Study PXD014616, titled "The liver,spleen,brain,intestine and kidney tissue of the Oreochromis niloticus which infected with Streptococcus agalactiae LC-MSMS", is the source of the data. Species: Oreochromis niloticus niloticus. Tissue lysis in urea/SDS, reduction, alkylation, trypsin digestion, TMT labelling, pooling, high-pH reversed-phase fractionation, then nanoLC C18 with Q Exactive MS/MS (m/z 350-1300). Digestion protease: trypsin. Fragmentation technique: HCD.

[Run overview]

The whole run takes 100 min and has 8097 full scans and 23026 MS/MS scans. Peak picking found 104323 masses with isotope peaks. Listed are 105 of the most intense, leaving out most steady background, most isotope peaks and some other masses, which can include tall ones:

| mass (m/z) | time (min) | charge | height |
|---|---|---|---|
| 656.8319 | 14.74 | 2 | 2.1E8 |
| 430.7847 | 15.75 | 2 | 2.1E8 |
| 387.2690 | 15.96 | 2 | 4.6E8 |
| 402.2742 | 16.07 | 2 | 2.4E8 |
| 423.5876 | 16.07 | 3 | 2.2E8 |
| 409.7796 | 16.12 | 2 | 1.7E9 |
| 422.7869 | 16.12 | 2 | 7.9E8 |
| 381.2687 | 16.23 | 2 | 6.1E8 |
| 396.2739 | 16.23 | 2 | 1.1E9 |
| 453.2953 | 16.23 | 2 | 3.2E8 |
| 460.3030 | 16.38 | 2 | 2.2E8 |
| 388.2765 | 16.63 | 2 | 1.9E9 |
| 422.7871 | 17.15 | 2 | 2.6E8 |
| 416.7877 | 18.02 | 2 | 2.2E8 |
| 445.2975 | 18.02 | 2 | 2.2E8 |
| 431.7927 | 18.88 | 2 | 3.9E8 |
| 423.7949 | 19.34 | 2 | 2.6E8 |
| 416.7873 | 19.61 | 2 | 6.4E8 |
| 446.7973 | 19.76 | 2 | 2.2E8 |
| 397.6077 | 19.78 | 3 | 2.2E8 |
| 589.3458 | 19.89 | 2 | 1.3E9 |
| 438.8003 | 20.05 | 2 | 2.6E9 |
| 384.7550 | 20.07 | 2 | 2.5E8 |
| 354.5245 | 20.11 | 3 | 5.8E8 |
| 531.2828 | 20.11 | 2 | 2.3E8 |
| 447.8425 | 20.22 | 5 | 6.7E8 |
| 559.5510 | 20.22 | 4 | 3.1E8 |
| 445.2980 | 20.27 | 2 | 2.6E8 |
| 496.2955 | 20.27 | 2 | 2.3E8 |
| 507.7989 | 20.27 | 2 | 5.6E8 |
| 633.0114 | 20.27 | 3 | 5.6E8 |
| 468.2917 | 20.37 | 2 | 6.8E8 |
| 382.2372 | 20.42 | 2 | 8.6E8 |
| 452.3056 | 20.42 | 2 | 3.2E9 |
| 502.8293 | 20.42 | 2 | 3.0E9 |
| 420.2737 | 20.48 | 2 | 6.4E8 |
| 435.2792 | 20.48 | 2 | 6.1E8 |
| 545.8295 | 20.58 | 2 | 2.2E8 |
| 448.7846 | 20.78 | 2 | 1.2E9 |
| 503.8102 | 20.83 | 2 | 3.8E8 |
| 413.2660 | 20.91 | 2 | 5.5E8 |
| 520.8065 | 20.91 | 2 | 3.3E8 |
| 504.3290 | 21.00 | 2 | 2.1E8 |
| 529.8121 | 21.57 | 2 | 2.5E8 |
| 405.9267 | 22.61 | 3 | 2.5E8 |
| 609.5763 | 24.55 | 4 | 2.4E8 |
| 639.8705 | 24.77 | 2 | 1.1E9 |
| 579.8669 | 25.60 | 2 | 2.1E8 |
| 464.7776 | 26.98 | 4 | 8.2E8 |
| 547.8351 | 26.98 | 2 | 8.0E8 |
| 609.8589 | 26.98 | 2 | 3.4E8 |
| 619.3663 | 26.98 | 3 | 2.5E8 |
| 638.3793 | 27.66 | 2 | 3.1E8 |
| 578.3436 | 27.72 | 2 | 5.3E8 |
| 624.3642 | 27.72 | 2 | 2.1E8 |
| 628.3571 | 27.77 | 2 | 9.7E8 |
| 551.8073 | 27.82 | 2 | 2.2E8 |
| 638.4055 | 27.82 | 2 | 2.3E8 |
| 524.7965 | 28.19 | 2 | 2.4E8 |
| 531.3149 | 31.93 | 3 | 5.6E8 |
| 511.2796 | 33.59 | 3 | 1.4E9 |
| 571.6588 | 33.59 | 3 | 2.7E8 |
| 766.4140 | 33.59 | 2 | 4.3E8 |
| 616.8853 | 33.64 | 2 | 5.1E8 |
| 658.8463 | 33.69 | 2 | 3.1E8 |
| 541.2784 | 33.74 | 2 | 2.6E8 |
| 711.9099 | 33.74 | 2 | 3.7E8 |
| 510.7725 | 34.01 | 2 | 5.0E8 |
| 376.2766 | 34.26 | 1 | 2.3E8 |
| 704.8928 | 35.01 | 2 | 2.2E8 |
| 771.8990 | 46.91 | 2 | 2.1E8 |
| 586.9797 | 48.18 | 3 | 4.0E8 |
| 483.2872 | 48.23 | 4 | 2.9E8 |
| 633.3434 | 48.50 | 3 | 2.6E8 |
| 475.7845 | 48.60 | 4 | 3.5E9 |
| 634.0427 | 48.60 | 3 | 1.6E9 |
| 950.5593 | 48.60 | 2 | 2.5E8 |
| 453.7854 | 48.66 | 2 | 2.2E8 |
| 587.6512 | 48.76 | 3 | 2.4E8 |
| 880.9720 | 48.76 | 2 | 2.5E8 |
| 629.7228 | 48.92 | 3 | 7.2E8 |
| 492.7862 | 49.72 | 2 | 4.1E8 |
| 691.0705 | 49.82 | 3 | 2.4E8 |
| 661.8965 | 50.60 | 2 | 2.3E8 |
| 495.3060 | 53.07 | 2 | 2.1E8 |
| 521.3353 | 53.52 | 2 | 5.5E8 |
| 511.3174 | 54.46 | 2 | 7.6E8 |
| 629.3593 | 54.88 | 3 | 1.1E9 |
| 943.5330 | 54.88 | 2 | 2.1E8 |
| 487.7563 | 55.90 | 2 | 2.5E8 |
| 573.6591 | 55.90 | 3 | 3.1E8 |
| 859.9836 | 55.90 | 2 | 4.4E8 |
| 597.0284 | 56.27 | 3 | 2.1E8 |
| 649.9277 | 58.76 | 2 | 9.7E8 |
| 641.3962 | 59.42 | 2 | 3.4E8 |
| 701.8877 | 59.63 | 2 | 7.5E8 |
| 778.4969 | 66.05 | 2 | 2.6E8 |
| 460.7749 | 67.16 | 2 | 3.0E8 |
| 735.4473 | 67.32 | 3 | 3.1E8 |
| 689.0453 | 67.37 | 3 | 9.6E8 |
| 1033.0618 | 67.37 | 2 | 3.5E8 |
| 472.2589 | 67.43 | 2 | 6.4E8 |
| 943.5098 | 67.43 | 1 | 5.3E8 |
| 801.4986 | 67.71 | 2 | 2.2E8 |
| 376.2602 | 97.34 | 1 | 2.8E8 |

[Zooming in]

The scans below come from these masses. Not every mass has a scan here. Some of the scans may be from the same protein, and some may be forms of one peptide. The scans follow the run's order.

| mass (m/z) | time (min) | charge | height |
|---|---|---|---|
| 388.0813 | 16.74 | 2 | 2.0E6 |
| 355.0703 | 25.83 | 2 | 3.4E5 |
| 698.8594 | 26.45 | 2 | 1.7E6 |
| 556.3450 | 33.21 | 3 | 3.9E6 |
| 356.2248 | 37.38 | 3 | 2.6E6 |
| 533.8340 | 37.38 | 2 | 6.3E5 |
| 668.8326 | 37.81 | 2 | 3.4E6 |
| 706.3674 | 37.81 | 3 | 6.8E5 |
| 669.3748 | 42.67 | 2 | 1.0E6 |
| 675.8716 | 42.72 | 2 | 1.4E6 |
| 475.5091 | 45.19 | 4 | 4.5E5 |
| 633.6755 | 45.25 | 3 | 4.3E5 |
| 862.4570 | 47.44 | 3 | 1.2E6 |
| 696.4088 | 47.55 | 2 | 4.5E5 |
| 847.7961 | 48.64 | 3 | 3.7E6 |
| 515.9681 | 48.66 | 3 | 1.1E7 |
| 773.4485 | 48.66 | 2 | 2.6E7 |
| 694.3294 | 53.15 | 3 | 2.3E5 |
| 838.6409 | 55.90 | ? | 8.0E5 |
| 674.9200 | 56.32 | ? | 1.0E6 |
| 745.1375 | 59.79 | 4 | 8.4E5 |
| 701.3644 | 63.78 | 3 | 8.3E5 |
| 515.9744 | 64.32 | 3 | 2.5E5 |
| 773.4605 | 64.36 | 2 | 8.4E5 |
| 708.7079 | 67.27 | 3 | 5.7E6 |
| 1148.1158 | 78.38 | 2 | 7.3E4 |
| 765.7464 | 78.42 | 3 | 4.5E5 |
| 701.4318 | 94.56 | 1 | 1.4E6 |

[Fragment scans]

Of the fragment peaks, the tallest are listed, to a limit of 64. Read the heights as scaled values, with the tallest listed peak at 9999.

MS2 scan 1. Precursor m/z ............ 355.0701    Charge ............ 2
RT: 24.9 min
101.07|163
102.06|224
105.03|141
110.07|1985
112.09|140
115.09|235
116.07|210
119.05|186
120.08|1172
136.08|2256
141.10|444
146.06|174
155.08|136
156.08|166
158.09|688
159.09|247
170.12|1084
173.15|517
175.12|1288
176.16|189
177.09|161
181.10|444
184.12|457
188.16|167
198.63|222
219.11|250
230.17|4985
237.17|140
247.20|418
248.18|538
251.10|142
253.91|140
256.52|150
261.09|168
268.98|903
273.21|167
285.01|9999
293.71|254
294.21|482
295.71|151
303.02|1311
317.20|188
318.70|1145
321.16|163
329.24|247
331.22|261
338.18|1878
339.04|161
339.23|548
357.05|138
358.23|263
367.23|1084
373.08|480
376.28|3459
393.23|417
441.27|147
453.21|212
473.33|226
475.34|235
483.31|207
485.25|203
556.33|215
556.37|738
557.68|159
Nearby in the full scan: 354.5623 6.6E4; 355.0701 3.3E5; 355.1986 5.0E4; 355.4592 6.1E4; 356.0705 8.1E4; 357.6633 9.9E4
Fragment annotation: none
Peptide: no reliable match

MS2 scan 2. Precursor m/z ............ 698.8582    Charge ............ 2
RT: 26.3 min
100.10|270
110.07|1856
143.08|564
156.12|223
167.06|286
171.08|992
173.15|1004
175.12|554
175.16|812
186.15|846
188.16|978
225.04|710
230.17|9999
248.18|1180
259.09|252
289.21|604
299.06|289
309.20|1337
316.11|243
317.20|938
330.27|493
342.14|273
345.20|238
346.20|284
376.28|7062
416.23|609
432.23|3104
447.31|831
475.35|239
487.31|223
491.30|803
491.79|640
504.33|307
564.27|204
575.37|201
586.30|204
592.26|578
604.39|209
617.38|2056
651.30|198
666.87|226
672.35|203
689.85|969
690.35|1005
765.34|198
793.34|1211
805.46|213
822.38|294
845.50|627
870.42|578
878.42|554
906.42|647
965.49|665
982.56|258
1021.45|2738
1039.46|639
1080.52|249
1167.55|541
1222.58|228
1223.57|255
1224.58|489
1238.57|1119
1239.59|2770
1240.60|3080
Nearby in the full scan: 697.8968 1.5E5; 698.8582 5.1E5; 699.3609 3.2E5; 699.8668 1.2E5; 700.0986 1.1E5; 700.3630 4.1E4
Fragment annotation: y(1) +K[TMT6plex] = 376.28; y(2) +D = 491.30; y(3) +I = 604.39; y(5) +SN = 805.46; y(6) +C[Carbamidomethyl] = 965.49; y(7) +D = 1080.52; b(1) +[TMT6plex]-S = 317.20; b(2) +D = 432.23; b(3) +C[Carbamidomethyl] = 592.26; b(5) +SN = 793.34; b(6) +I = 906.42; b(7) +D = 1021.45; a(1) = 289.21; a(3) = 564.27; a(5) = 765.34; a(6) = 878.42; p-18^2 = 689.85; p-17^2 = 690.35; cleaved tag = 230.17
Peptide: [TMT6plex]-SDC[Carbamidomethyl]SNIDK[TMT6plex]
Probability correct: 90%
Protein: MOB-like protein phocein (MOB4, I3K876)

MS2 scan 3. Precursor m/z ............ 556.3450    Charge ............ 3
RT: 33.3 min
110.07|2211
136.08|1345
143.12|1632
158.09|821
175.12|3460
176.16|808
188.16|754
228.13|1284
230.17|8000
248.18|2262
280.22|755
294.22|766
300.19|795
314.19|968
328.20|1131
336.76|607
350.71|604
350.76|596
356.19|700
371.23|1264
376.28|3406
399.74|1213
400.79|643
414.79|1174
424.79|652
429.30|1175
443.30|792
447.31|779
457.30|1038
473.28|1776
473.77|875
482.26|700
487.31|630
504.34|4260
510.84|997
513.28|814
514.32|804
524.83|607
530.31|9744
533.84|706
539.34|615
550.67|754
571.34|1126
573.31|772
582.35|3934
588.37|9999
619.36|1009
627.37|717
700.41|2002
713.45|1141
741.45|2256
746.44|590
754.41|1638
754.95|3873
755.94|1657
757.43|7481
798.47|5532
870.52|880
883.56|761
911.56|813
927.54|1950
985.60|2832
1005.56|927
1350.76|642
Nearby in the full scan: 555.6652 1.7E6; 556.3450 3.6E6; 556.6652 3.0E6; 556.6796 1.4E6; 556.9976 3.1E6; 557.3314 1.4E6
Fragment annotation: y(1) +K[TMT6plex] = 376.28; y(2) +Q = 504.34; y(3) +N[Deamidated] = 619.36; b(1)^2 +[TMT6plex]-K[TMT6plex] = 294.22; b(2)^2 +L = 350.76; b(3)^2 +Q = 414.79; b(4)^2 +G = 443.30; b(5)^2 +Y = 524.83; b(6)^2 +N[Deamidated] = 582.35; y(2)-17 = 487.31; p-17^3 = 550.67; Y immonium = 136.08; cleaved tag = 230.17
Peptide: [TMT6plex]-K[TMT6plex]LQGYN[Deamidated]QK[TMT6plex]
Probability correct: 99%
Protein: a variant or close relative of Glutathione S-transferase rho (LOC102075633, A0A669CTM8)

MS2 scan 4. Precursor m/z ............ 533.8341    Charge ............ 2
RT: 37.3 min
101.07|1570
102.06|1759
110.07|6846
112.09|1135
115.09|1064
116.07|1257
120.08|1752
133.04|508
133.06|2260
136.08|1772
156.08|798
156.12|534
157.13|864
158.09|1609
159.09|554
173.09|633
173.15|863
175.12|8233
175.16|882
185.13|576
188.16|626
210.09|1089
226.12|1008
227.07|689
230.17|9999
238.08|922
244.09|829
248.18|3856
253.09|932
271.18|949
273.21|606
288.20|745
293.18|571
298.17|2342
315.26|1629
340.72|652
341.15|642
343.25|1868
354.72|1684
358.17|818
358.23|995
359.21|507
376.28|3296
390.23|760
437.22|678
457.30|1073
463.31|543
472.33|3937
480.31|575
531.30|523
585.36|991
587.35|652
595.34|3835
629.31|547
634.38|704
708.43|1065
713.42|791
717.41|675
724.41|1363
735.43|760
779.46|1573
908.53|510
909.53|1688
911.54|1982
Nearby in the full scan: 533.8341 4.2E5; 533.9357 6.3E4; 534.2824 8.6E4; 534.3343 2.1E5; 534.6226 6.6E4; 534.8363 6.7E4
Fragment annotation: y(1) +R = 175.12; y(2) +L = 288.20; y(4) +LA = 472.33; y(5) +D = 587.35; y(6) +H = 724.41; b(1) +[TMT6plex]-I = 343.25; b(2) +H = 480.31; b(3) +D = 595.34; b(4) +L = 708.43; b(4)^2 = 354.72; b(5) +A = 779.46; b(5)^2 = 390.23; y(1)-17 = 158.09; y(2)-17 = 271.18; a(1) = 315.26; int(HDLA) = 437.22; H immonium = 110.07; R-17 immonium = 112.09; cleaved tag = 230.17
Peptide: [TMT6plex]-IHDLALR
Probability correct: 99%
Protein: LUC7-like (S. cerevisiae) (LUC7L, A0A669BJD2)

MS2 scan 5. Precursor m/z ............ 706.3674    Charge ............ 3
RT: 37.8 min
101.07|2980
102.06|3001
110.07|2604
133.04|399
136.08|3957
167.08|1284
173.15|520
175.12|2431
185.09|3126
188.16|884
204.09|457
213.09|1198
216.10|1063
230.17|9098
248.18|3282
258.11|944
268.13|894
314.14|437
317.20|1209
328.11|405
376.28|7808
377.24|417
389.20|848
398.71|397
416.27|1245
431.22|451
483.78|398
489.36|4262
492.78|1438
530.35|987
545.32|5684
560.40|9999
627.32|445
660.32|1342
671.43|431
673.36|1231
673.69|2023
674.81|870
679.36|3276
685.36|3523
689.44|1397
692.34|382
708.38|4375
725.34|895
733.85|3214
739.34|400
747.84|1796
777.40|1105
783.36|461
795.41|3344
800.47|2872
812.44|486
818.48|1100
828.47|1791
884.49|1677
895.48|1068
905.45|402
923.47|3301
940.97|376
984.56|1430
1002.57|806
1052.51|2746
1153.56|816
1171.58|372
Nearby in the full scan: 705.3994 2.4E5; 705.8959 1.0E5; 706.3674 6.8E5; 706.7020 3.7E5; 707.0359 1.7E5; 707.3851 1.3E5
Fragment annotation: y(1) +K[TMT6plex] = 376.28; y(2) +L = 489.36; y(3) +A = 560.40; y(4) +E = 689.44; y(5) +E = 818.48; b(1) +[TMT6plex]-S = 317.20; b(2) +V = 416.27; b(3) +E = 545.32; b(4) +Y = 708.38; b(5) +S = 795.41; b(6) +Q = 923.47; y(4)-18 = 671.43; y(5)-18 = 800.47; y(7)-64 = 1002.57; b(5)-18 = 777.40; b(6)-18 = 905.45; a(6) = 895.48; int(SQ) = 216.10; Q immonium = 101.07; E immonium = 102.06; Y immonium = 136.08; cleaved tag = 230.17
Peptide: [TMT6plex]-SVEYSQQTM[Oxidation]EEALK[TMT6plex]
Probability correct: 99%
Protein: von Willebrand factor A domain-containing protein 5A-like (LOC102076353, A0A669D850)

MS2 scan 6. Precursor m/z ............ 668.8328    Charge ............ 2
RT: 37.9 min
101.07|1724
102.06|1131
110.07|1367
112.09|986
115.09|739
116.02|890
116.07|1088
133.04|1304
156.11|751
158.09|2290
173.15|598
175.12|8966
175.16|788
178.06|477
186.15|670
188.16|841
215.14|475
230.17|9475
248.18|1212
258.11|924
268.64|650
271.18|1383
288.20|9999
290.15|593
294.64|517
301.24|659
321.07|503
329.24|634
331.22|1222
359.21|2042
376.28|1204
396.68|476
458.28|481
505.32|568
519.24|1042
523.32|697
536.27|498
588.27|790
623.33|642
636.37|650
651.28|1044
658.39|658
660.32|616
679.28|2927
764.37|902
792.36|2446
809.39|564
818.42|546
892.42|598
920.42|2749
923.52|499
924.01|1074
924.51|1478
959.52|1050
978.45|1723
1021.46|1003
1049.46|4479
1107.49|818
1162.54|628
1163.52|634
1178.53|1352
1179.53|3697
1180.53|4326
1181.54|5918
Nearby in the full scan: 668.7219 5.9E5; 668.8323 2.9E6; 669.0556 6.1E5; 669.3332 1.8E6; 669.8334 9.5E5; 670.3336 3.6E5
Fragment annotation: y(1) +R = 175.12; y(2) +I = 288.20; y(5) +LQE = 658.39; y(6) +C[Carbamidomethyl] = 818.42; y(7) +C[Carbamidomethyl] = 978.45; b(1) +[TMT6plex]-E = 359.21; b(2) +C[Carbamidomethyl] = 519.24; b(3) +C[Carbamidomethyl] = 679.28; b(4) +L = 792.36; b(5) +Q = 920.42; b(6) +E = 1049.46; b(7) +I = 1162.54; y(1)-17 = 158.09; y(2)-17 = 271.18; a(1) = 331.22; a(3) = 651.28; a(4) = 764.37; a(5) = 892.42; a(6) = 1021.46; p-17^2 = 660.32; int(QE) = 258.11; int(C[Carbamidomethyl]C[Carbamidomethyl]) = 321.07; Q immonium = 101.07; E immonium = 102.06; R-17 immonium = 112.09; C(cam) immonium = 133.04; cleaved tag = 230.17
Peptide: [TMT6plex]-EC[Carbamidomethyl]C[Carbamidomethyl]LQEIR
Probability correct: 99%
Protein: Vav guanine nucleotide exchange factor 1 (VAV1, A0A669DAQ9)

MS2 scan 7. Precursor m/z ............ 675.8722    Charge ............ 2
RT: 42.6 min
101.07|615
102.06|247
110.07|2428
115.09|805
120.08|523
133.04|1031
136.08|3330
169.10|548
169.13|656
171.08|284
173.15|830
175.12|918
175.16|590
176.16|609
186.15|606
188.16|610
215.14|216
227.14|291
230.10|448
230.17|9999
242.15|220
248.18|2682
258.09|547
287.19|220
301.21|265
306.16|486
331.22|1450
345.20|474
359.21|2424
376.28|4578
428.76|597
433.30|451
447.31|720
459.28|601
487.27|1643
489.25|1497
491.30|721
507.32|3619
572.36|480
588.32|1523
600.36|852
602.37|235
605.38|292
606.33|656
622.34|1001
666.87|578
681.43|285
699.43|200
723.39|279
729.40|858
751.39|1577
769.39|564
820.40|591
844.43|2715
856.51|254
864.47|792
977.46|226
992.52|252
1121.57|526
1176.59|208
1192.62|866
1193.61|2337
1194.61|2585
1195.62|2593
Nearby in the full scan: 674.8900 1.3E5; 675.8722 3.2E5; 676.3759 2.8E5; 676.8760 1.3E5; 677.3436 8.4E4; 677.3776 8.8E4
Fragment annotation: y(1) +K[TMT6plex] = 376.28; y(2) +M = 507.32; y(3) +D = 622.34; y(4) +E = 751.39; y(5) +L = 864.47; y(6) +Q = 992.52; b(1) +[TMT6plex]-E = 359.21; b(2) +Q = 487.27; b(3) +L = 600.36; b(4) +E = 729.40; b(5) +D = 844.43; a(1) = 331.22; a(2) = 459.28; a(3) = 572.36; p-18^2 = 666.87; Q immonium = 101.07; E immonium = 102.06; cleaved tag = 230.17
Peptide: [TMT6plex]-EQLEDMK[TMT6plex]
Probability correct: 99%
Protein: Rho-associated protein kinase 1 (ROCK1, I3JSJ1)

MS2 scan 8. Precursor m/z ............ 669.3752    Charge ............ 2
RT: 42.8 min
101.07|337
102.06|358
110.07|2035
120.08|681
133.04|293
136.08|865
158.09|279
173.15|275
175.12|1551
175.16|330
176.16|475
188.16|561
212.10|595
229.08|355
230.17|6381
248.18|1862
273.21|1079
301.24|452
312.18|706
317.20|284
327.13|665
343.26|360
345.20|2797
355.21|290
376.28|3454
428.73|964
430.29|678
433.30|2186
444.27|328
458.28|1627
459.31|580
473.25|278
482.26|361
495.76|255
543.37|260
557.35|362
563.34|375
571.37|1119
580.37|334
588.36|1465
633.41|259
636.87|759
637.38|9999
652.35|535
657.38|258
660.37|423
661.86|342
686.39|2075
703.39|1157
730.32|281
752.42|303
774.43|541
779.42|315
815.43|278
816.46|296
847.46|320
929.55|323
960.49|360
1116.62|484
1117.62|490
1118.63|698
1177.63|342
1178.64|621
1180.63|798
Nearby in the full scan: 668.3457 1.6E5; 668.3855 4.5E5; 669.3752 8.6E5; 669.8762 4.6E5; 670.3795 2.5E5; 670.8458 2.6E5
Fragment annotation: none
Peptide: no confident match

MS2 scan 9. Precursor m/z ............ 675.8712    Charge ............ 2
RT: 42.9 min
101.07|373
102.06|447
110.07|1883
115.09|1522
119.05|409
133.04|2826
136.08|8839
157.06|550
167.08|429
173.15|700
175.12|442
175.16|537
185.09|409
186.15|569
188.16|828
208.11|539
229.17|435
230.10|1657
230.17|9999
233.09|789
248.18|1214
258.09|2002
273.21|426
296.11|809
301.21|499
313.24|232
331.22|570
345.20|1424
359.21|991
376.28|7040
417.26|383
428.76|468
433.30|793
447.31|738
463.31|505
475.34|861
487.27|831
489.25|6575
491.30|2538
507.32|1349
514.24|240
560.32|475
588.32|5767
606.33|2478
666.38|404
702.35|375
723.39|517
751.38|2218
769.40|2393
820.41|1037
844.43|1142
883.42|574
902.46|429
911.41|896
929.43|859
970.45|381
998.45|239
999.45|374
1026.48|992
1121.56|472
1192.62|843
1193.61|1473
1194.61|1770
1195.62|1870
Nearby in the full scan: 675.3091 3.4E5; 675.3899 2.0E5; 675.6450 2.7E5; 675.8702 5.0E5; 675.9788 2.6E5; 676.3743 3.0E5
Same precursor as scan 7 and at about the same time. Recurring here: scan 7's b(1), b(2), b(5), y(1), y(2) and y(4).
Fragment annotation: y(1) +K[TMT6plex] = 376.28; y(2) +M = 507.32; y(4) +ED = 751.38; b(1) +[TMT6plex]-E = 359.21; b(2) +Q = 487.27; b(5) +LED = 844.43; a(1) = 331.22; Q immonium = 101.07; E immonium = 102.06; cleaved tag = 230.17
Peptide: [TMT6plex]-EQLEDMK[TMT6plex]
Probability correct: 95%
Protein: Rho-associated protein kinase 1 (ROCK1, I3JSJ1)

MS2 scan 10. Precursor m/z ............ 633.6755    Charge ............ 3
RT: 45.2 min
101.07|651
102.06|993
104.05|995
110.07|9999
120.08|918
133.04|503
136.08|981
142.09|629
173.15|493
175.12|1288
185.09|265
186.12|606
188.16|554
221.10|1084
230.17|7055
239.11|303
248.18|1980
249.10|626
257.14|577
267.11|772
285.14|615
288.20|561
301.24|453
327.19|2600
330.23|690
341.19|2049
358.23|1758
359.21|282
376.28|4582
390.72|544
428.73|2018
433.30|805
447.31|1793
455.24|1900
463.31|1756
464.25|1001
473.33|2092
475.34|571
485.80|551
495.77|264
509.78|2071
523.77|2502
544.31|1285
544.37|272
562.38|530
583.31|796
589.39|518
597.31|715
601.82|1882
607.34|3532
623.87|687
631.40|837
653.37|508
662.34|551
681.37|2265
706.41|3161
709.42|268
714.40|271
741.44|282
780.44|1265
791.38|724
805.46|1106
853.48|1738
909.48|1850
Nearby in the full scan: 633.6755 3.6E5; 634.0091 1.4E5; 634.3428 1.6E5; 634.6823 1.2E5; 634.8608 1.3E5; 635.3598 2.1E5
Fragment annotation: y(1) +K[TMT6plex] = 376.28; y(2) +A = 447.31; y(3) +C[Carbamidomethyl] = 607.34; y(4) +V = 706.41; y(5) +F = 853.48; y(6)^2 +H = 495.77; b(1) +[TMT6plex]-Q = 358.23; b(2) +W = 544.31; b(3) +H = 681.37; b(3)^2 = 341.19; b(4) +V = 780.44; b(4)^2 = 390.72; b(5) +E = 909.48; b(5)^2 = 455.24; b(6)^2 +H = 523.77; b(7)^2 +F = 597.31; a(1) = 330.23; a(3) = 653.37; int(EH-28) = 239.11; int(EH-18) = 249.10; int(HF-28) = 257.14; int(EH) = 267.11; int(HF) = 285.14; Q immonium = 101.07; E immonium = 102.06; H immonium = 110.07; F immonium = 120.08; C(cam) immonium = 133.04; cleaved tag = 230.17
Peptide: [TMT6plex]-QWHVEHFVC[Carbamidomethyl]AK[TMT6plex]
Probability correct: 99%
Protein: LIM domain-containing protein (LOC100692620, A0A669CH31)

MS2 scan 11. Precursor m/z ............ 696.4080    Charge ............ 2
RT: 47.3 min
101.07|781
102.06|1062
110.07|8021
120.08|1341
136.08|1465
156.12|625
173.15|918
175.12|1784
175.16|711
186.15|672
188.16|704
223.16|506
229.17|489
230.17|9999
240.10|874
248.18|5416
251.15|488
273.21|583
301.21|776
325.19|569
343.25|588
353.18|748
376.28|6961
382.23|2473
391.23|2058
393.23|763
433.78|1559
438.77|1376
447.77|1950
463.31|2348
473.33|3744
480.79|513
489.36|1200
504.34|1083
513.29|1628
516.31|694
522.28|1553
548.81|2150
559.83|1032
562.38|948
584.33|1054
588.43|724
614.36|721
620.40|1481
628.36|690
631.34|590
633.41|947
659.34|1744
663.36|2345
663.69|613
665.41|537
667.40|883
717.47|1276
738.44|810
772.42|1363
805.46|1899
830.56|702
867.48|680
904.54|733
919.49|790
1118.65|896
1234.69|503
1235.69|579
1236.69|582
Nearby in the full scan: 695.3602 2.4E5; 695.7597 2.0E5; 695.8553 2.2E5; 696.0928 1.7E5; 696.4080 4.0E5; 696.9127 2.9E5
Fragment annotation: y(1) +K[TMT6plex] = 376.28; y(2) +P = 473.33; y(3) +F = 620.40; b(1) +[TMT6plex]-Y = 393.23; b(2) +E = 522.28; b(3) +H = 659.34; b(4) +I = 772.42; b(5) +F = 919.49; a(3) = 631.34; E immonium = 102.06; H immonium = 110.07; F immonium = 120.08; Y immonium = 136.08; cleaved tag = 230.17
Peptide: [TMT6plex]-YEHIFPK[TMT6plex]
Probability correct: 85%
Protein: von Willebrand factor A domain-containing protein 5A-like (LOC102076353, A0A669D850)

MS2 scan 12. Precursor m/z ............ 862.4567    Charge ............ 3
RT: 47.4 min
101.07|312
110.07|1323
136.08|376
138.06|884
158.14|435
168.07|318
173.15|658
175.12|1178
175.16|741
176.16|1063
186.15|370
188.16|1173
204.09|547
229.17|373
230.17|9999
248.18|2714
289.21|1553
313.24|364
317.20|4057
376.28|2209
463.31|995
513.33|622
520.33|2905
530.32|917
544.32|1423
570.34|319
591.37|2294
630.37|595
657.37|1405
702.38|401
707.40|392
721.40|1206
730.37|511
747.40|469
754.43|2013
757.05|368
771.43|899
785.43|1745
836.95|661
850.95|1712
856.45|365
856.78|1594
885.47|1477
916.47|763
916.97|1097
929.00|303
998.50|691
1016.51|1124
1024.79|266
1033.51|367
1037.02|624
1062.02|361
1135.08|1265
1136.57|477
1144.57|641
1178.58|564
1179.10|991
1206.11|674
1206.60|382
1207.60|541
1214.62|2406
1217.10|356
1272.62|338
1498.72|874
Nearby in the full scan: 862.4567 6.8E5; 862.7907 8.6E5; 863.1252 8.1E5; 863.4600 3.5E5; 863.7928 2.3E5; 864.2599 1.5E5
Fragment annotation: y(1) +K[TMT6plex] = 376.28; y(2) +S = 463.31; y(3) +G = 520.33; y(4) +A = 591.37; y(5) +Y = 754.43; y(6) +M = 885.47; y(7) +M = 1016.51; y(8) +Q = 1144.57; y(11) +PEQ = 1498.72; y(14)^2 +GC[Carbamidomethyl]K[TMT6plex] = 1037.02; y(16)^2 +PV = 1135.08; y(16)^3 = 757.05; b(1) +[TMT6plex]-S = 317.20; b(3) +PV = 513.33; b(4) +G = 570.34; b(5) +C[Carbamidomethyl] = 730.37; b(6)^2 +K[TMT6plex] = 544.32; b(8)^2 +PE = 657.37; b(9)^2 +Q = 721.40; b(10)^2 +Q = 785.43; b(11)^2 +M = 850.95; b(12)^2 +M = 916.47; b(15)^2 +YAG = 1062.02; y(7)-18 = 998.50; a(1) = 289.21; a(5) = 702.38; p-18^3 = 856.45; p-17^3 = 856.78; Q immonium = 101.07; Y immonium = 136.08; cleaved tag = 230.17; b(12)^2 isotope = 916.97
Peptide: [TMT6plex]-SPVGC[Carbamidomethyl]K[TMT6plex]PEQQMMYAGSK[TMT6plex]
Probability correct: 99%
Protein: Glia maturation factor (gmfg, I3K5W5)

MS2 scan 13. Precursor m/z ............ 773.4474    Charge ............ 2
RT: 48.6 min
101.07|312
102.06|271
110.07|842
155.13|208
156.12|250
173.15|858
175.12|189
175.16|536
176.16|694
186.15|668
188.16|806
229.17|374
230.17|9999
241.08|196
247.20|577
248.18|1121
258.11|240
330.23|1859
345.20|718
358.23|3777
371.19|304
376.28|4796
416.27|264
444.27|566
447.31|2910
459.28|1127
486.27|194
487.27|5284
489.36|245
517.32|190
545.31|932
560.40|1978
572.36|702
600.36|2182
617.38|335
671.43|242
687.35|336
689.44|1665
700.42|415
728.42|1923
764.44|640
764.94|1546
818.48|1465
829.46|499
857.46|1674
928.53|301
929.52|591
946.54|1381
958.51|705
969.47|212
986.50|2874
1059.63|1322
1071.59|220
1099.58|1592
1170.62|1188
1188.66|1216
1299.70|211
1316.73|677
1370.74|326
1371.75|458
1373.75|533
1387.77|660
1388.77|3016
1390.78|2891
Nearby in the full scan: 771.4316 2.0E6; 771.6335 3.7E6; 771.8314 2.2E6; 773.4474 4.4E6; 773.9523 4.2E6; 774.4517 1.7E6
Fragment annotation: y(1) +K[TMT6plex] = 376.28; y(2) +A = 447.31; y(3) +L = 560.40; y(4) +E = 689.44; y(5) +E = 818.48; y(6) +Q = 946.54; y(7) +L = 1059.63; y(8) +E = 1188.66; b(1) +[TMT6plex]-Q = 358.23; b(2) +E = 487.27; b(3) +L = 600.36; b(4) +Q = 728.42; b(5) +E = 857.46; b(6) +E = 986.50; b(7) +L = 1099.58; b(8) +A = 1170.62; y(4)-18 = 671.43; y(6)-18 = 928.53; y(6)-17 = 929.52; b(6)-17 = 969.47; a(1) = 330.23; a(2) = 459.28; a(3) = 572.36; a(4) = 700.42; a(5) = 829.46; a(6) = 958.51; a(7) = 1071.59; p-18^2 = 764.44; p-17^2 = 764.94; int(QE) = 258.11; int(ELQ) = 371.19; Q immonium = 101.07; E immonium = 102.06; cleaved tag = 230.17
Peptide: [TMT6plex]-QELQEELAK[TMT6plex]
Probability correct: 99%
Protein: Tumor protein D52 (tpd52, I3J348)

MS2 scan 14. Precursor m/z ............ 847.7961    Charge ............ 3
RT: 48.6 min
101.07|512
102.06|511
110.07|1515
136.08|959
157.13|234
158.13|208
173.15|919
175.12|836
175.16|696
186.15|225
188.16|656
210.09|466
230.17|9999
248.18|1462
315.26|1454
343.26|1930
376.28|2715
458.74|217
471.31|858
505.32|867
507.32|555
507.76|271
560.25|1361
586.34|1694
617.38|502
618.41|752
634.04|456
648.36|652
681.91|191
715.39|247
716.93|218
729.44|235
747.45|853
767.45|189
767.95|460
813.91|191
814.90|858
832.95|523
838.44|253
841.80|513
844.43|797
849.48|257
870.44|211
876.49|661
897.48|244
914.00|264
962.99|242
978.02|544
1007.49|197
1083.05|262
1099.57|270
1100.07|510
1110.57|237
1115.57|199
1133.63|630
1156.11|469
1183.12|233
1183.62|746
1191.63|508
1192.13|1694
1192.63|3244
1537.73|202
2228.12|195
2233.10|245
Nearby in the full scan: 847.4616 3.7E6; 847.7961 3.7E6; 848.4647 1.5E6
Fragment annotation: y(1) +K[TMT6plex] = 376.28; y(2) +E = 505.32; y(3) +I = 618.41; y(4) +E = 747.45; y(5) +E = 876.49; y(6)^2 +K[TMT6plex] = 617.38; y(8)^2 +AQ = 716.93; y(9)^2 +T = 767.45; y(12)^2 +EEY = 978.02; y(14)^2 +QD = 1099.57; b(1) +[TMT6plex]-I = 343.26; b(2) +Q = 471.31; b(3) +D = 586.34; b(4) +E = 715.39; b(5) +E = 844.43; b(6) +Y = 1007.49; b(10)^2 = 832.95; b(11)^2 +E = 897.48; b(14)^2 +EIE = 1083.05; y(4)-18 = 729.44; a(1) = 315.26; p-17^3 = 841.80; Q immonium = 101.07; E immonium = 102.06; Y immonium = 136.08; cleaved tag = 230.17; y(9)^2 isotope = 767.95; y(14)^2 isotope = 1100.07
Peptide: [TMT6plex]-IQDEEYTAQK[TMT6plex]EEIEK[TMT6plex] at M+1
Probability correct: 99%
Protein: Rho-associated protein kinase 1 (ROCK1, I3JSJ1)

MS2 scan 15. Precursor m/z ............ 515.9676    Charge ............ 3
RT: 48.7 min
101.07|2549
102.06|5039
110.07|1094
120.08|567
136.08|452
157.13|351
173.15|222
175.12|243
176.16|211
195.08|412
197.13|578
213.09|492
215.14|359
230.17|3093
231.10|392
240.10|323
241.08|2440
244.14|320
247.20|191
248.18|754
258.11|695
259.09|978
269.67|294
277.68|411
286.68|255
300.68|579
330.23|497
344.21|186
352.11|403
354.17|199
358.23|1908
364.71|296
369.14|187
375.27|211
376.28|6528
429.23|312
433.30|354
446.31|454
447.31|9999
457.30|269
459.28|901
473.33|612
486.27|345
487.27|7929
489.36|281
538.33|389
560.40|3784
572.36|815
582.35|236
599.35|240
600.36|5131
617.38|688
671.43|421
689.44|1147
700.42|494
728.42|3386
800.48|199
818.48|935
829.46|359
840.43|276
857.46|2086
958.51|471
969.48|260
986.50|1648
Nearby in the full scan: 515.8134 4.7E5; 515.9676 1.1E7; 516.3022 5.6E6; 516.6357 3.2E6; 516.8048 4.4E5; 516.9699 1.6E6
The same neutral mass as scan 13, at another charge and at about the same time. Recurring here: scan 13's b(4), b(5), b(6), y(1), y(2), y(3), y(4) and y(5).
Fragment annotation: y(1) +K[TMT6plex] = 376.28; y(2) +A = 447.31; y(3) +L = 560.40; y(4) +E = 689.44; y(5) +E = 818.48; b(1) +[TMT6plex]-Q = 358.23; b(2) +E = 487.27; b(3) +L = 600.36; b(4) +Q = 728.42; b(5) +E = 857.46; b(6) +E = 986.50; y(4)-18 = 671.43; y(5)-18 = 800.48; b(3)-18 = 582.35; b(5)-17 = 840.43; b(6)-17 = 969.48; a(1) = 330.23; a(2) = 459.28; a(3) = 572.36; a(4) = 700.42; a(5) = 829.46; a(6) = 958.51; int(EE-28) = 231.10; int(QE-18) = 240.10; int(EE-18) = 241.08; int(QE) = 258.11; int(EE) = 259.09; Q immonium = 101.07; E immonium = 102.06; cleaved tag = 230.17
Peptide: [TMT6plex]-QELQEELAK[TMT6plex]
Probability correct: 99%
Protein: Tumor protein D52 (tpd52, I3J348)

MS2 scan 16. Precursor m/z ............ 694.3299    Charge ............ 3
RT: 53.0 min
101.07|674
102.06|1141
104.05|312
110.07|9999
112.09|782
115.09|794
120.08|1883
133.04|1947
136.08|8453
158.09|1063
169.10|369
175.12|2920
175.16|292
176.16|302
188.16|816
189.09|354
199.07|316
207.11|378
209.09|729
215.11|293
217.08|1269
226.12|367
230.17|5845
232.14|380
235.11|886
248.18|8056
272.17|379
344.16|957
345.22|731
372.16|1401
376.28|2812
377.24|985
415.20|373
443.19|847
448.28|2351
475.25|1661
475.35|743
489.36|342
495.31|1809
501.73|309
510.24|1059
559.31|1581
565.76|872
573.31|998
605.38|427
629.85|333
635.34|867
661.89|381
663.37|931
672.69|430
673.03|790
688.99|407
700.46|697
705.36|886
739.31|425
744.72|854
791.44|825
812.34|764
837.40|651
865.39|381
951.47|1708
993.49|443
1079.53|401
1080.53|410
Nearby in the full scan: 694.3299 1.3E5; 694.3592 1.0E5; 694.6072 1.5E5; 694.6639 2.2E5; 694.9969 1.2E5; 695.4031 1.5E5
Fragment annotation: y(1) +R = 175.12; y(2) +G = 232.14; y(3) +I = 345.22; y(5) +FI = 605.38; y(7) +GE = 791.44; y(8) +C[Carbamidomethyl] = 951.47; y(9) +Q = 1079.53; b(1) +[TMT6plex]-F = 377.24; b(2) +A = 448.28; b(4) +PC[Carbamidomethyl] = 705.36; b(5) +C[Carbamidomethyl] = 865.39; b(6)^2 +H = 501.73; b(7)^2 +Q = 565.76; b(11)^2 = 812.34; y(1)-17 = 158.09; y(2)-17 = 215.11; a(5) = 837.40; Q immonium = 101.07; E immonium = 102.06; H immonium = 110.07; R-17 immonium = 112.09; F immonium = 120.08; C(cam) immonium = 133.04; cleaved tag = 230.17; y(9) isotope = 1080.53
Peptide: [TMT6plex]-FAPC[Carbamidomethyl]C[Carbamidomethyl]HQC[Carbamidomethyl]GEFIIGR
Probability correct: 99%
Protein: LIM domain-containing protein (LOC100692620, A0A669CH31)

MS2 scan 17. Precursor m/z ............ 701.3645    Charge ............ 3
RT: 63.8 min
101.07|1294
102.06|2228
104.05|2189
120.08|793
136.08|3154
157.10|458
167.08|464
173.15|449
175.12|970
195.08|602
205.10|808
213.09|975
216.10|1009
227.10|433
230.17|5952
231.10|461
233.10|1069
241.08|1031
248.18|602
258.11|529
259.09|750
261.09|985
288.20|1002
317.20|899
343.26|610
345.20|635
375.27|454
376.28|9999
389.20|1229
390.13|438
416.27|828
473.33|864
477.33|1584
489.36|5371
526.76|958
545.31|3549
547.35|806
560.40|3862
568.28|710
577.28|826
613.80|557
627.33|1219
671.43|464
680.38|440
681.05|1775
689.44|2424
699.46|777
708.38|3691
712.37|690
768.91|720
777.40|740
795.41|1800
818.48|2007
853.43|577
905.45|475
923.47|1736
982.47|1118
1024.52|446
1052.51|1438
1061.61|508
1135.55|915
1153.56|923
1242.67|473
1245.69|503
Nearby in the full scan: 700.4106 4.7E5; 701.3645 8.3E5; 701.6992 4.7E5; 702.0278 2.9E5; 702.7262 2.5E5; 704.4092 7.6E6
Compared with scan 5, this peptide measures about 15.01 Da lighter. The peaks in common include scan 5's b(4), b(5), b(6), y(1), y(2), y(3), y(4) and y(5).
Fragment annotation: y(1) +K[TMT6plex] = 376.28; y(2) +L = 489.36; y(3) +A = 560.40; y(4) +E = 689.44; y(5) +E = 818.48; b(1) +[TMT6plex]-S = 317.20; b(2) +V = 416.27; b(3) +E = 545.31; b(4) +Y = 708.38; b(5) +S = 795.41; b(6) +Q = 923.47; b(7) +Q[Deamidated] = 1052.51; b(8) +T = 1153.56; y(4)-18 = 671.43; b(5)-18 = 777.40; b(6)-18 = 905.45; b(8)-18 = 1135.55; a(7) = 1024.52; int(TM-28) = 205.10; int(Q[Deamidated]T-18) = 213.09; int(SQ) = 216.10; int(Q[Deamidated]T) = 231.10; int(TM) = 233.10; int(EE-18) = 241.08; int(QQ[Deamidated]) = 258.11; int(EE) = 259.09; int(ME) = 261.09; int(MEE) = 390.13; Q immonium = 101.07; E immonium = 102.06; M immonium = 104.05; Y immonium = 136.08; cleaved tag = 230.17
Peptide: [TMT6plex]-SVEYSQQ[Deamidated]TMEEALK[TMT6plex]
Probability correct: 99%
Protein: von Willebrand factor A domain-containing protein 5A-like (LOC102076353, A0A669D850)

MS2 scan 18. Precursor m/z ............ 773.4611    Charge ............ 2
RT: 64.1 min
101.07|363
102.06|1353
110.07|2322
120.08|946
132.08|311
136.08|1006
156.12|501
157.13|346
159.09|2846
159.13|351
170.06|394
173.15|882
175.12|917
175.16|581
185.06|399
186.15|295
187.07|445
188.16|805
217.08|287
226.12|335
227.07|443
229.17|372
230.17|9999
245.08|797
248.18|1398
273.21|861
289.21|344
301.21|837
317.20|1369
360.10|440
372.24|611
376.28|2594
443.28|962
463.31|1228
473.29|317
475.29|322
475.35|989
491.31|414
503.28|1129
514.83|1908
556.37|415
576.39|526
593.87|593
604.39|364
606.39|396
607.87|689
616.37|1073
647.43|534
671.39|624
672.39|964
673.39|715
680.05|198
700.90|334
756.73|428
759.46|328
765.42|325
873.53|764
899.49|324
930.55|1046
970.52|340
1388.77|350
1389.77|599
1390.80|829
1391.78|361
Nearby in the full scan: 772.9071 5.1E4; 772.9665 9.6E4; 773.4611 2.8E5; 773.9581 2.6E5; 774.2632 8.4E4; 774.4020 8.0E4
Fragment annotation: y(1) +K[TMT6plex] = 376.28; y(2) +S = 463.31; y(3) +I = 576.39; y(4) +A = 647.43; y(6) +PE = 873.53; y(7) +G = 930.55; b(1) +[TMT6plex]-S = 317.20; b(2) +W = 503.28; b(3) +L = 616.37; b(4) +G = 673.39; b(6) +PE = 899.49; b(7) +A = 970.52; a(1) = 289.21; a(2) = 475.29; E immonium = 102.06; W immonium = 159.09; cleaved tag = 230.17
Peptide: [TMT6plex]-SWLGPEAISK[TMT6plex]
Probability correct: 99%
Protein: Motile sperm domain containing 2 (MOSPD2, A0A669C4E5)

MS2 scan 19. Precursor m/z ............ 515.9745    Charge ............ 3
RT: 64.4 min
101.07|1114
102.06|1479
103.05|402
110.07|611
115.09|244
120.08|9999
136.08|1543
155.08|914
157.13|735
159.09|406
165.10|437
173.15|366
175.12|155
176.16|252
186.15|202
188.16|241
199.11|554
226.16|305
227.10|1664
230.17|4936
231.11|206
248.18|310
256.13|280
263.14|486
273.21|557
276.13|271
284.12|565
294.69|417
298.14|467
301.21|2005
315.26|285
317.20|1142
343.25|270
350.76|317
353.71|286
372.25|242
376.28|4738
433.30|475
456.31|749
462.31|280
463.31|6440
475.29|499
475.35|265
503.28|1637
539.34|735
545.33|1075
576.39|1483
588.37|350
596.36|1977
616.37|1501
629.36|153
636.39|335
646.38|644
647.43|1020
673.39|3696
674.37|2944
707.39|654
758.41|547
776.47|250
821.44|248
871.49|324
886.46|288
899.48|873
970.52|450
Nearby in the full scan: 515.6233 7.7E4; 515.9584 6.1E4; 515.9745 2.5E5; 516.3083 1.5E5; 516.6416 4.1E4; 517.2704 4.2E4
Same neutral mass as scan 18, at another charge and at about the same time. Recurring here: scan 18's b(3), b(4), b(6), b(7), y(1), y(2), y(3) and y(4).
Fragment annotation: y(1) +K[TMT6plex] = 376.28; y(2) +S = 463.31; y(3) +I = 576.39; y(4) +A = 647.43; y(5) +E = 776.47; b(1) +[TMT6plex]-S = 317.20; b(2) +W = 503.28; b(3) +L = 616.37; b(4) +G = 673.39; b(6) +PE = 899.48; b(7) +A = 970.52; a(2) = 475.29; a(3) = 588.37; a(6) = 871.49; int(GPE) = 284.12; int(PEA) = 298.14; E immonium = 102.06; W immonium = 159.09; cleaved tag = 230.17
Peptide: [TMT6plex]-SWLGPEAISK[TMT6plex]
Probability correct: 99%
Protein: Motile sperm domain containing 2 (MOSPD2, A0A669C4E5)

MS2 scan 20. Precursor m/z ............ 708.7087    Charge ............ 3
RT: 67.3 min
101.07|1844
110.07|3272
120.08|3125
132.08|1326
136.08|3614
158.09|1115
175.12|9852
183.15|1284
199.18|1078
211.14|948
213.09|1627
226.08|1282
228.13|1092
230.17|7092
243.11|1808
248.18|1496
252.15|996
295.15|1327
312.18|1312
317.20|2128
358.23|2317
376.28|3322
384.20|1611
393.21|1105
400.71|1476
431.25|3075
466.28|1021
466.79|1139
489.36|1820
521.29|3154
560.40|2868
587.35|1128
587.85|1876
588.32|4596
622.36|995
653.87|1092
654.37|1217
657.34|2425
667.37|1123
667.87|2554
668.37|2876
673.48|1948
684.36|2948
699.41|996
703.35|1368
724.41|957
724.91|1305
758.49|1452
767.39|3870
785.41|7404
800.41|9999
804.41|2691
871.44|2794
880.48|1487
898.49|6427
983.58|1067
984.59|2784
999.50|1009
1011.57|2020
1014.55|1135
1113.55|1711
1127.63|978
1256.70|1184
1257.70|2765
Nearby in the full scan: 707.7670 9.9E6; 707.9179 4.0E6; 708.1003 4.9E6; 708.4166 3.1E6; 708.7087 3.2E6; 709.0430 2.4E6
Fragment annotation: y(1) +R = 175.12; y(2) +H = 312.18; y(4) +YL = 588.32; y(5) +D = 703.35; y(6) +P = 800.41; y(6)^2 = 400.71; y(7) +A = 871.44; y(8) +Q = 999.50; y(9) +N = 1113.55; b(1) +[TMT6plex]-Q = 358.23; b(2) +Y = 521.29; b(3) +Y = 684.36; b(4) +T = 785.41; b(5) +L = 898.49; b(6) +L = 1011.57; y(1)-17 = 158.09; y(2)-17 = 295.15; b(4)-18 = 767.39; b(5)-18 = 880.48; a(6) = 983.58; int(PD) = 213.09; int(LN) = 228.13; int(NQ) = 243.11; Q immonium = 101.07; H immonium = 110.07; Y immonium = 136.08; cleaved tag = 230.17
Peptide: [TMT6plex]-QYYTLLNQAPDYLHR
Probability correct: 99%
Protein: GTPase activating protein (SH3 domain) binding protein 1 (G3BP1, I3J927)
Further peaks fit a co-eluting peptide: [TMT6plex]-SNPEFPILIR (2+, m/z 707.92): b(2) = 431.25; b(4) = 657.34; y(6) = 758.49; b(5) = 804.41; y(8) = 984.59; b(7) = 1014.55; b(8) = 1127.63

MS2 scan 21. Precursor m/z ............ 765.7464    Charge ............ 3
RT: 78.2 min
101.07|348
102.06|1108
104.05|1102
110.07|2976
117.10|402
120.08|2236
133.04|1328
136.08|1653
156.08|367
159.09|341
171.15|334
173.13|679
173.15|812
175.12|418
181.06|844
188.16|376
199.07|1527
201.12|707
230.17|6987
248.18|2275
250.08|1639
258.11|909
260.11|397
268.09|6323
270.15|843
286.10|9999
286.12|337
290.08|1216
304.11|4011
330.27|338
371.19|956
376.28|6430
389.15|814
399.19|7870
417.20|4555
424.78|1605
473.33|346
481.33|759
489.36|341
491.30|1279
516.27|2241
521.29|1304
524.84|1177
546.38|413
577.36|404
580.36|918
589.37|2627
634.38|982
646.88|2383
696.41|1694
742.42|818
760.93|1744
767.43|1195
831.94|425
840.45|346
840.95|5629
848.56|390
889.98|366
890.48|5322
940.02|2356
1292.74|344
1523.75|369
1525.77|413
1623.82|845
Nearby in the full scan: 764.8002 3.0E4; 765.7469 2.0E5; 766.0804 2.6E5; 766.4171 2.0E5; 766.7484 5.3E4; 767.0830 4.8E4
Fragment annotation: y(1) +K[TMT6plex] = 376.28; y(2) +D = 491.30; y(3) +K[TMT6plex] = 848.56; y(3)^2 = 424.78; y(4)^2 +L = 481.33; y(5)^2 +S = 524.84; y(6)^2 +E = 589.37; y(7) +D = 1292.74; y(7)^2 = 646.88; y(8)^2 +V = 696.41; y(9)^2 +E = 760.93; y(10)^2 +C[Carbamidomethyl] = 840.95; y(11)^2 +V = 890.48; y(12)^2 +V = 940.02; b(3) +[Acetyl]-SSS = 304.11; b(4) +L = 417.20; b(5) +V = 516.27; y(6)-18^2 = 580.36; y(10)-18^2 = 831.94; b(2)-18 = 199.07; b(3)-18 = 286.10; b(4)-18 = 399.19; a(1) = 102.06; int(SL-28) = 173.13; int(SL) = 201.12; int(VC[Carbamidomethyl]) = 260.11; int(C[Carbamidomethyl]E) = 290.08; int(VC[Carbamidomethyl]E) = 389.15; C(cam) immonium = 133.04; cleaved tag = 230.17
Peptide: [Acetyl]-SSSLVVC[Carbamidomethyl]EVDESLK[TMT6plex]DK[TMT6plex]
Probability correct: 99%
Protein: Glia maturation factor (gmfg, I3K5W5)

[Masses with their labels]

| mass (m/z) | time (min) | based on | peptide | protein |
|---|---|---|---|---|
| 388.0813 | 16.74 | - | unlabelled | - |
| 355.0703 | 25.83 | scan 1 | unlabelled | - |
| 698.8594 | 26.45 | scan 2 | [TMT6plex]-SDC[Carbamidomethyl]SNIDK[TMT6plex] | MOB4 |
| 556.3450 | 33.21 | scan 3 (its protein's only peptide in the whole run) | [TMT6plex]-K[TMT6plex]LQGYN[Deamidated]QK[TMT6plex] | a variant or close relative of Glutathione S-transferase rho (A0A669CTM8) (rests on one peptide) |
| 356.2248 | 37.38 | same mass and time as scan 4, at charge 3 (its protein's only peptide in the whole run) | [TMT6plex]-IHDLALR | LUC7L (rests on one peptide) |
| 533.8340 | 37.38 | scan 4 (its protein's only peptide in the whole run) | [TMT6plex]-IHDLALR | LUC7L (rests on one peptide) |
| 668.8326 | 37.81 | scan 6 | [TMT6plex]-EC[Carbamidomethyl]C[Carbamidomethyl]LQEIR | VAV1 |
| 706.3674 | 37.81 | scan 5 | [TMT6plex]-SVEYSQQTM[Oxidation]EEALK[TMT6plex] | von Willebrand factor A domain-containing protein 5A-like (A0A669D850) |
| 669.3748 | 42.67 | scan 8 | unlabelled | - |
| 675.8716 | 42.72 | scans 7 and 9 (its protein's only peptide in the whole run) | [TMT6plex]-EQLEDMK[TMT6plex] | ROCK1 (rests on one peptide) |
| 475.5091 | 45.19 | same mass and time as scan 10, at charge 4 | [TMT6plex]-QWHVEHFVC[Carbamidomethyl]AK[TMT6plex] | LIM domain-containing protein (A0A669CH31) |
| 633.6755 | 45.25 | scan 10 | [TMT6plex]-QWHVEHFVC[Carbamidomethyl]AK[TMT6plex] | LIM domain-containing protein (A0A669CH31) |
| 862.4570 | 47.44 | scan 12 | [TMT6plex]-SPVGC[Carbamidomethyl]K[TMT6plex]PEQQMMYAGSK[TMT6plex] | gmfg |
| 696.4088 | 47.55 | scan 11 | [TMT6plex]-YEHIFPK[TMT6plex] | von Willebrand factor A domain-containing protein 5A-like (A0A669D850) |
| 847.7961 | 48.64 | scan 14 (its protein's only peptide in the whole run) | [TMT6plex]-IQDEEYTAQK[TMT6plex]EEIEK[TMT6plex] at M+1 | ROCK1 (rests on one peptide) |
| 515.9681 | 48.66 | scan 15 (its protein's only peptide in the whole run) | [TMT6plex]-QELQEELAK[TMT6plex] | tpd52 (rests on one peptide) |
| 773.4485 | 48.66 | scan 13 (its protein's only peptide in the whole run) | [TMT6plex]-QELQEELAK[TMT6plex] | tpd52 (rests on one peptide) |
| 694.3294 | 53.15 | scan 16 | [TMT6plex]-FAPC[Carbamidomethyl]C[Carbamidomethyl]HQC[Carbamidomethyl]GEFIIGR | LIM domain-containing protein (A0A669CH31) |
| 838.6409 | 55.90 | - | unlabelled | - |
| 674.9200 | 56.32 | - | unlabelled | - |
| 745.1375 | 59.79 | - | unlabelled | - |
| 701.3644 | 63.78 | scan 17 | [TMT6plex]-SVEYSQQ[Deamidated]TMEEALK[TMT6plex] | von Willebrand factor A domain-containing protein 5A-like (A0A669D850) |
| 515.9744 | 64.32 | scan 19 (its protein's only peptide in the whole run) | [TMT6plex]-SWLGPEAISK[TMT6plex] | MOSPD2 (rests on one peptide) |
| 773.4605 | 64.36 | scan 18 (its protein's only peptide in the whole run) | [TMT6plex]-SWLGPEAISK[TMT6plex] | MOSPD2 (rests on one peptide) |
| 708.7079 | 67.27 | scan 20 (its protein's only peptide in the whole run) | [TMT6plex]-QYYTLLNQAPDYLHR | G3BP1 (rests on one peptide) |
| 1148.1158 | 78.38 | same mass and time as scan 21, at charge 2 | [Acetyl]-SSSLVVC[Carbamidomethyl]EVDESLK[TMT6plex]DK[TMT6plex] | gmfg |
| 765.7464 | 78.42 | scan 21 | [Acetyl]-SSSLVVC[Carbamidomethyl]EVDESLK[TMT6plex]DK[TMT6plex] | gmfg |
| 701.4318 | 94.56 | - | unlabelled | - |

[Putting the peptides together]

- Scans 5, 11 and 17: 2 peptides of von Willebrand factor A domain-containing protein 5A-like (LOC102076353, A0A669D850). These scans cover residues 348-368 of its 829 residues.
- Scans 7, 9 and 14: 2 peptides of Rho-associated protein kinase 1 (ROCK1, I3JSJ1). These scans cover residues 514-520 and 964-978 of its 1353 residues.
- Scans 10 and 16: 2 peptides of LIM domain-containing protein (LOC100692620, A0A669CH31). These scans cover residues 139-153 and 283-293 of its 406 residues.
- Scans 12 and 21: 2 peptides of Glia maturation factor (gmfg, I3K5W5). These scans cover residues 2-17 and 85-101 of its 135 residues.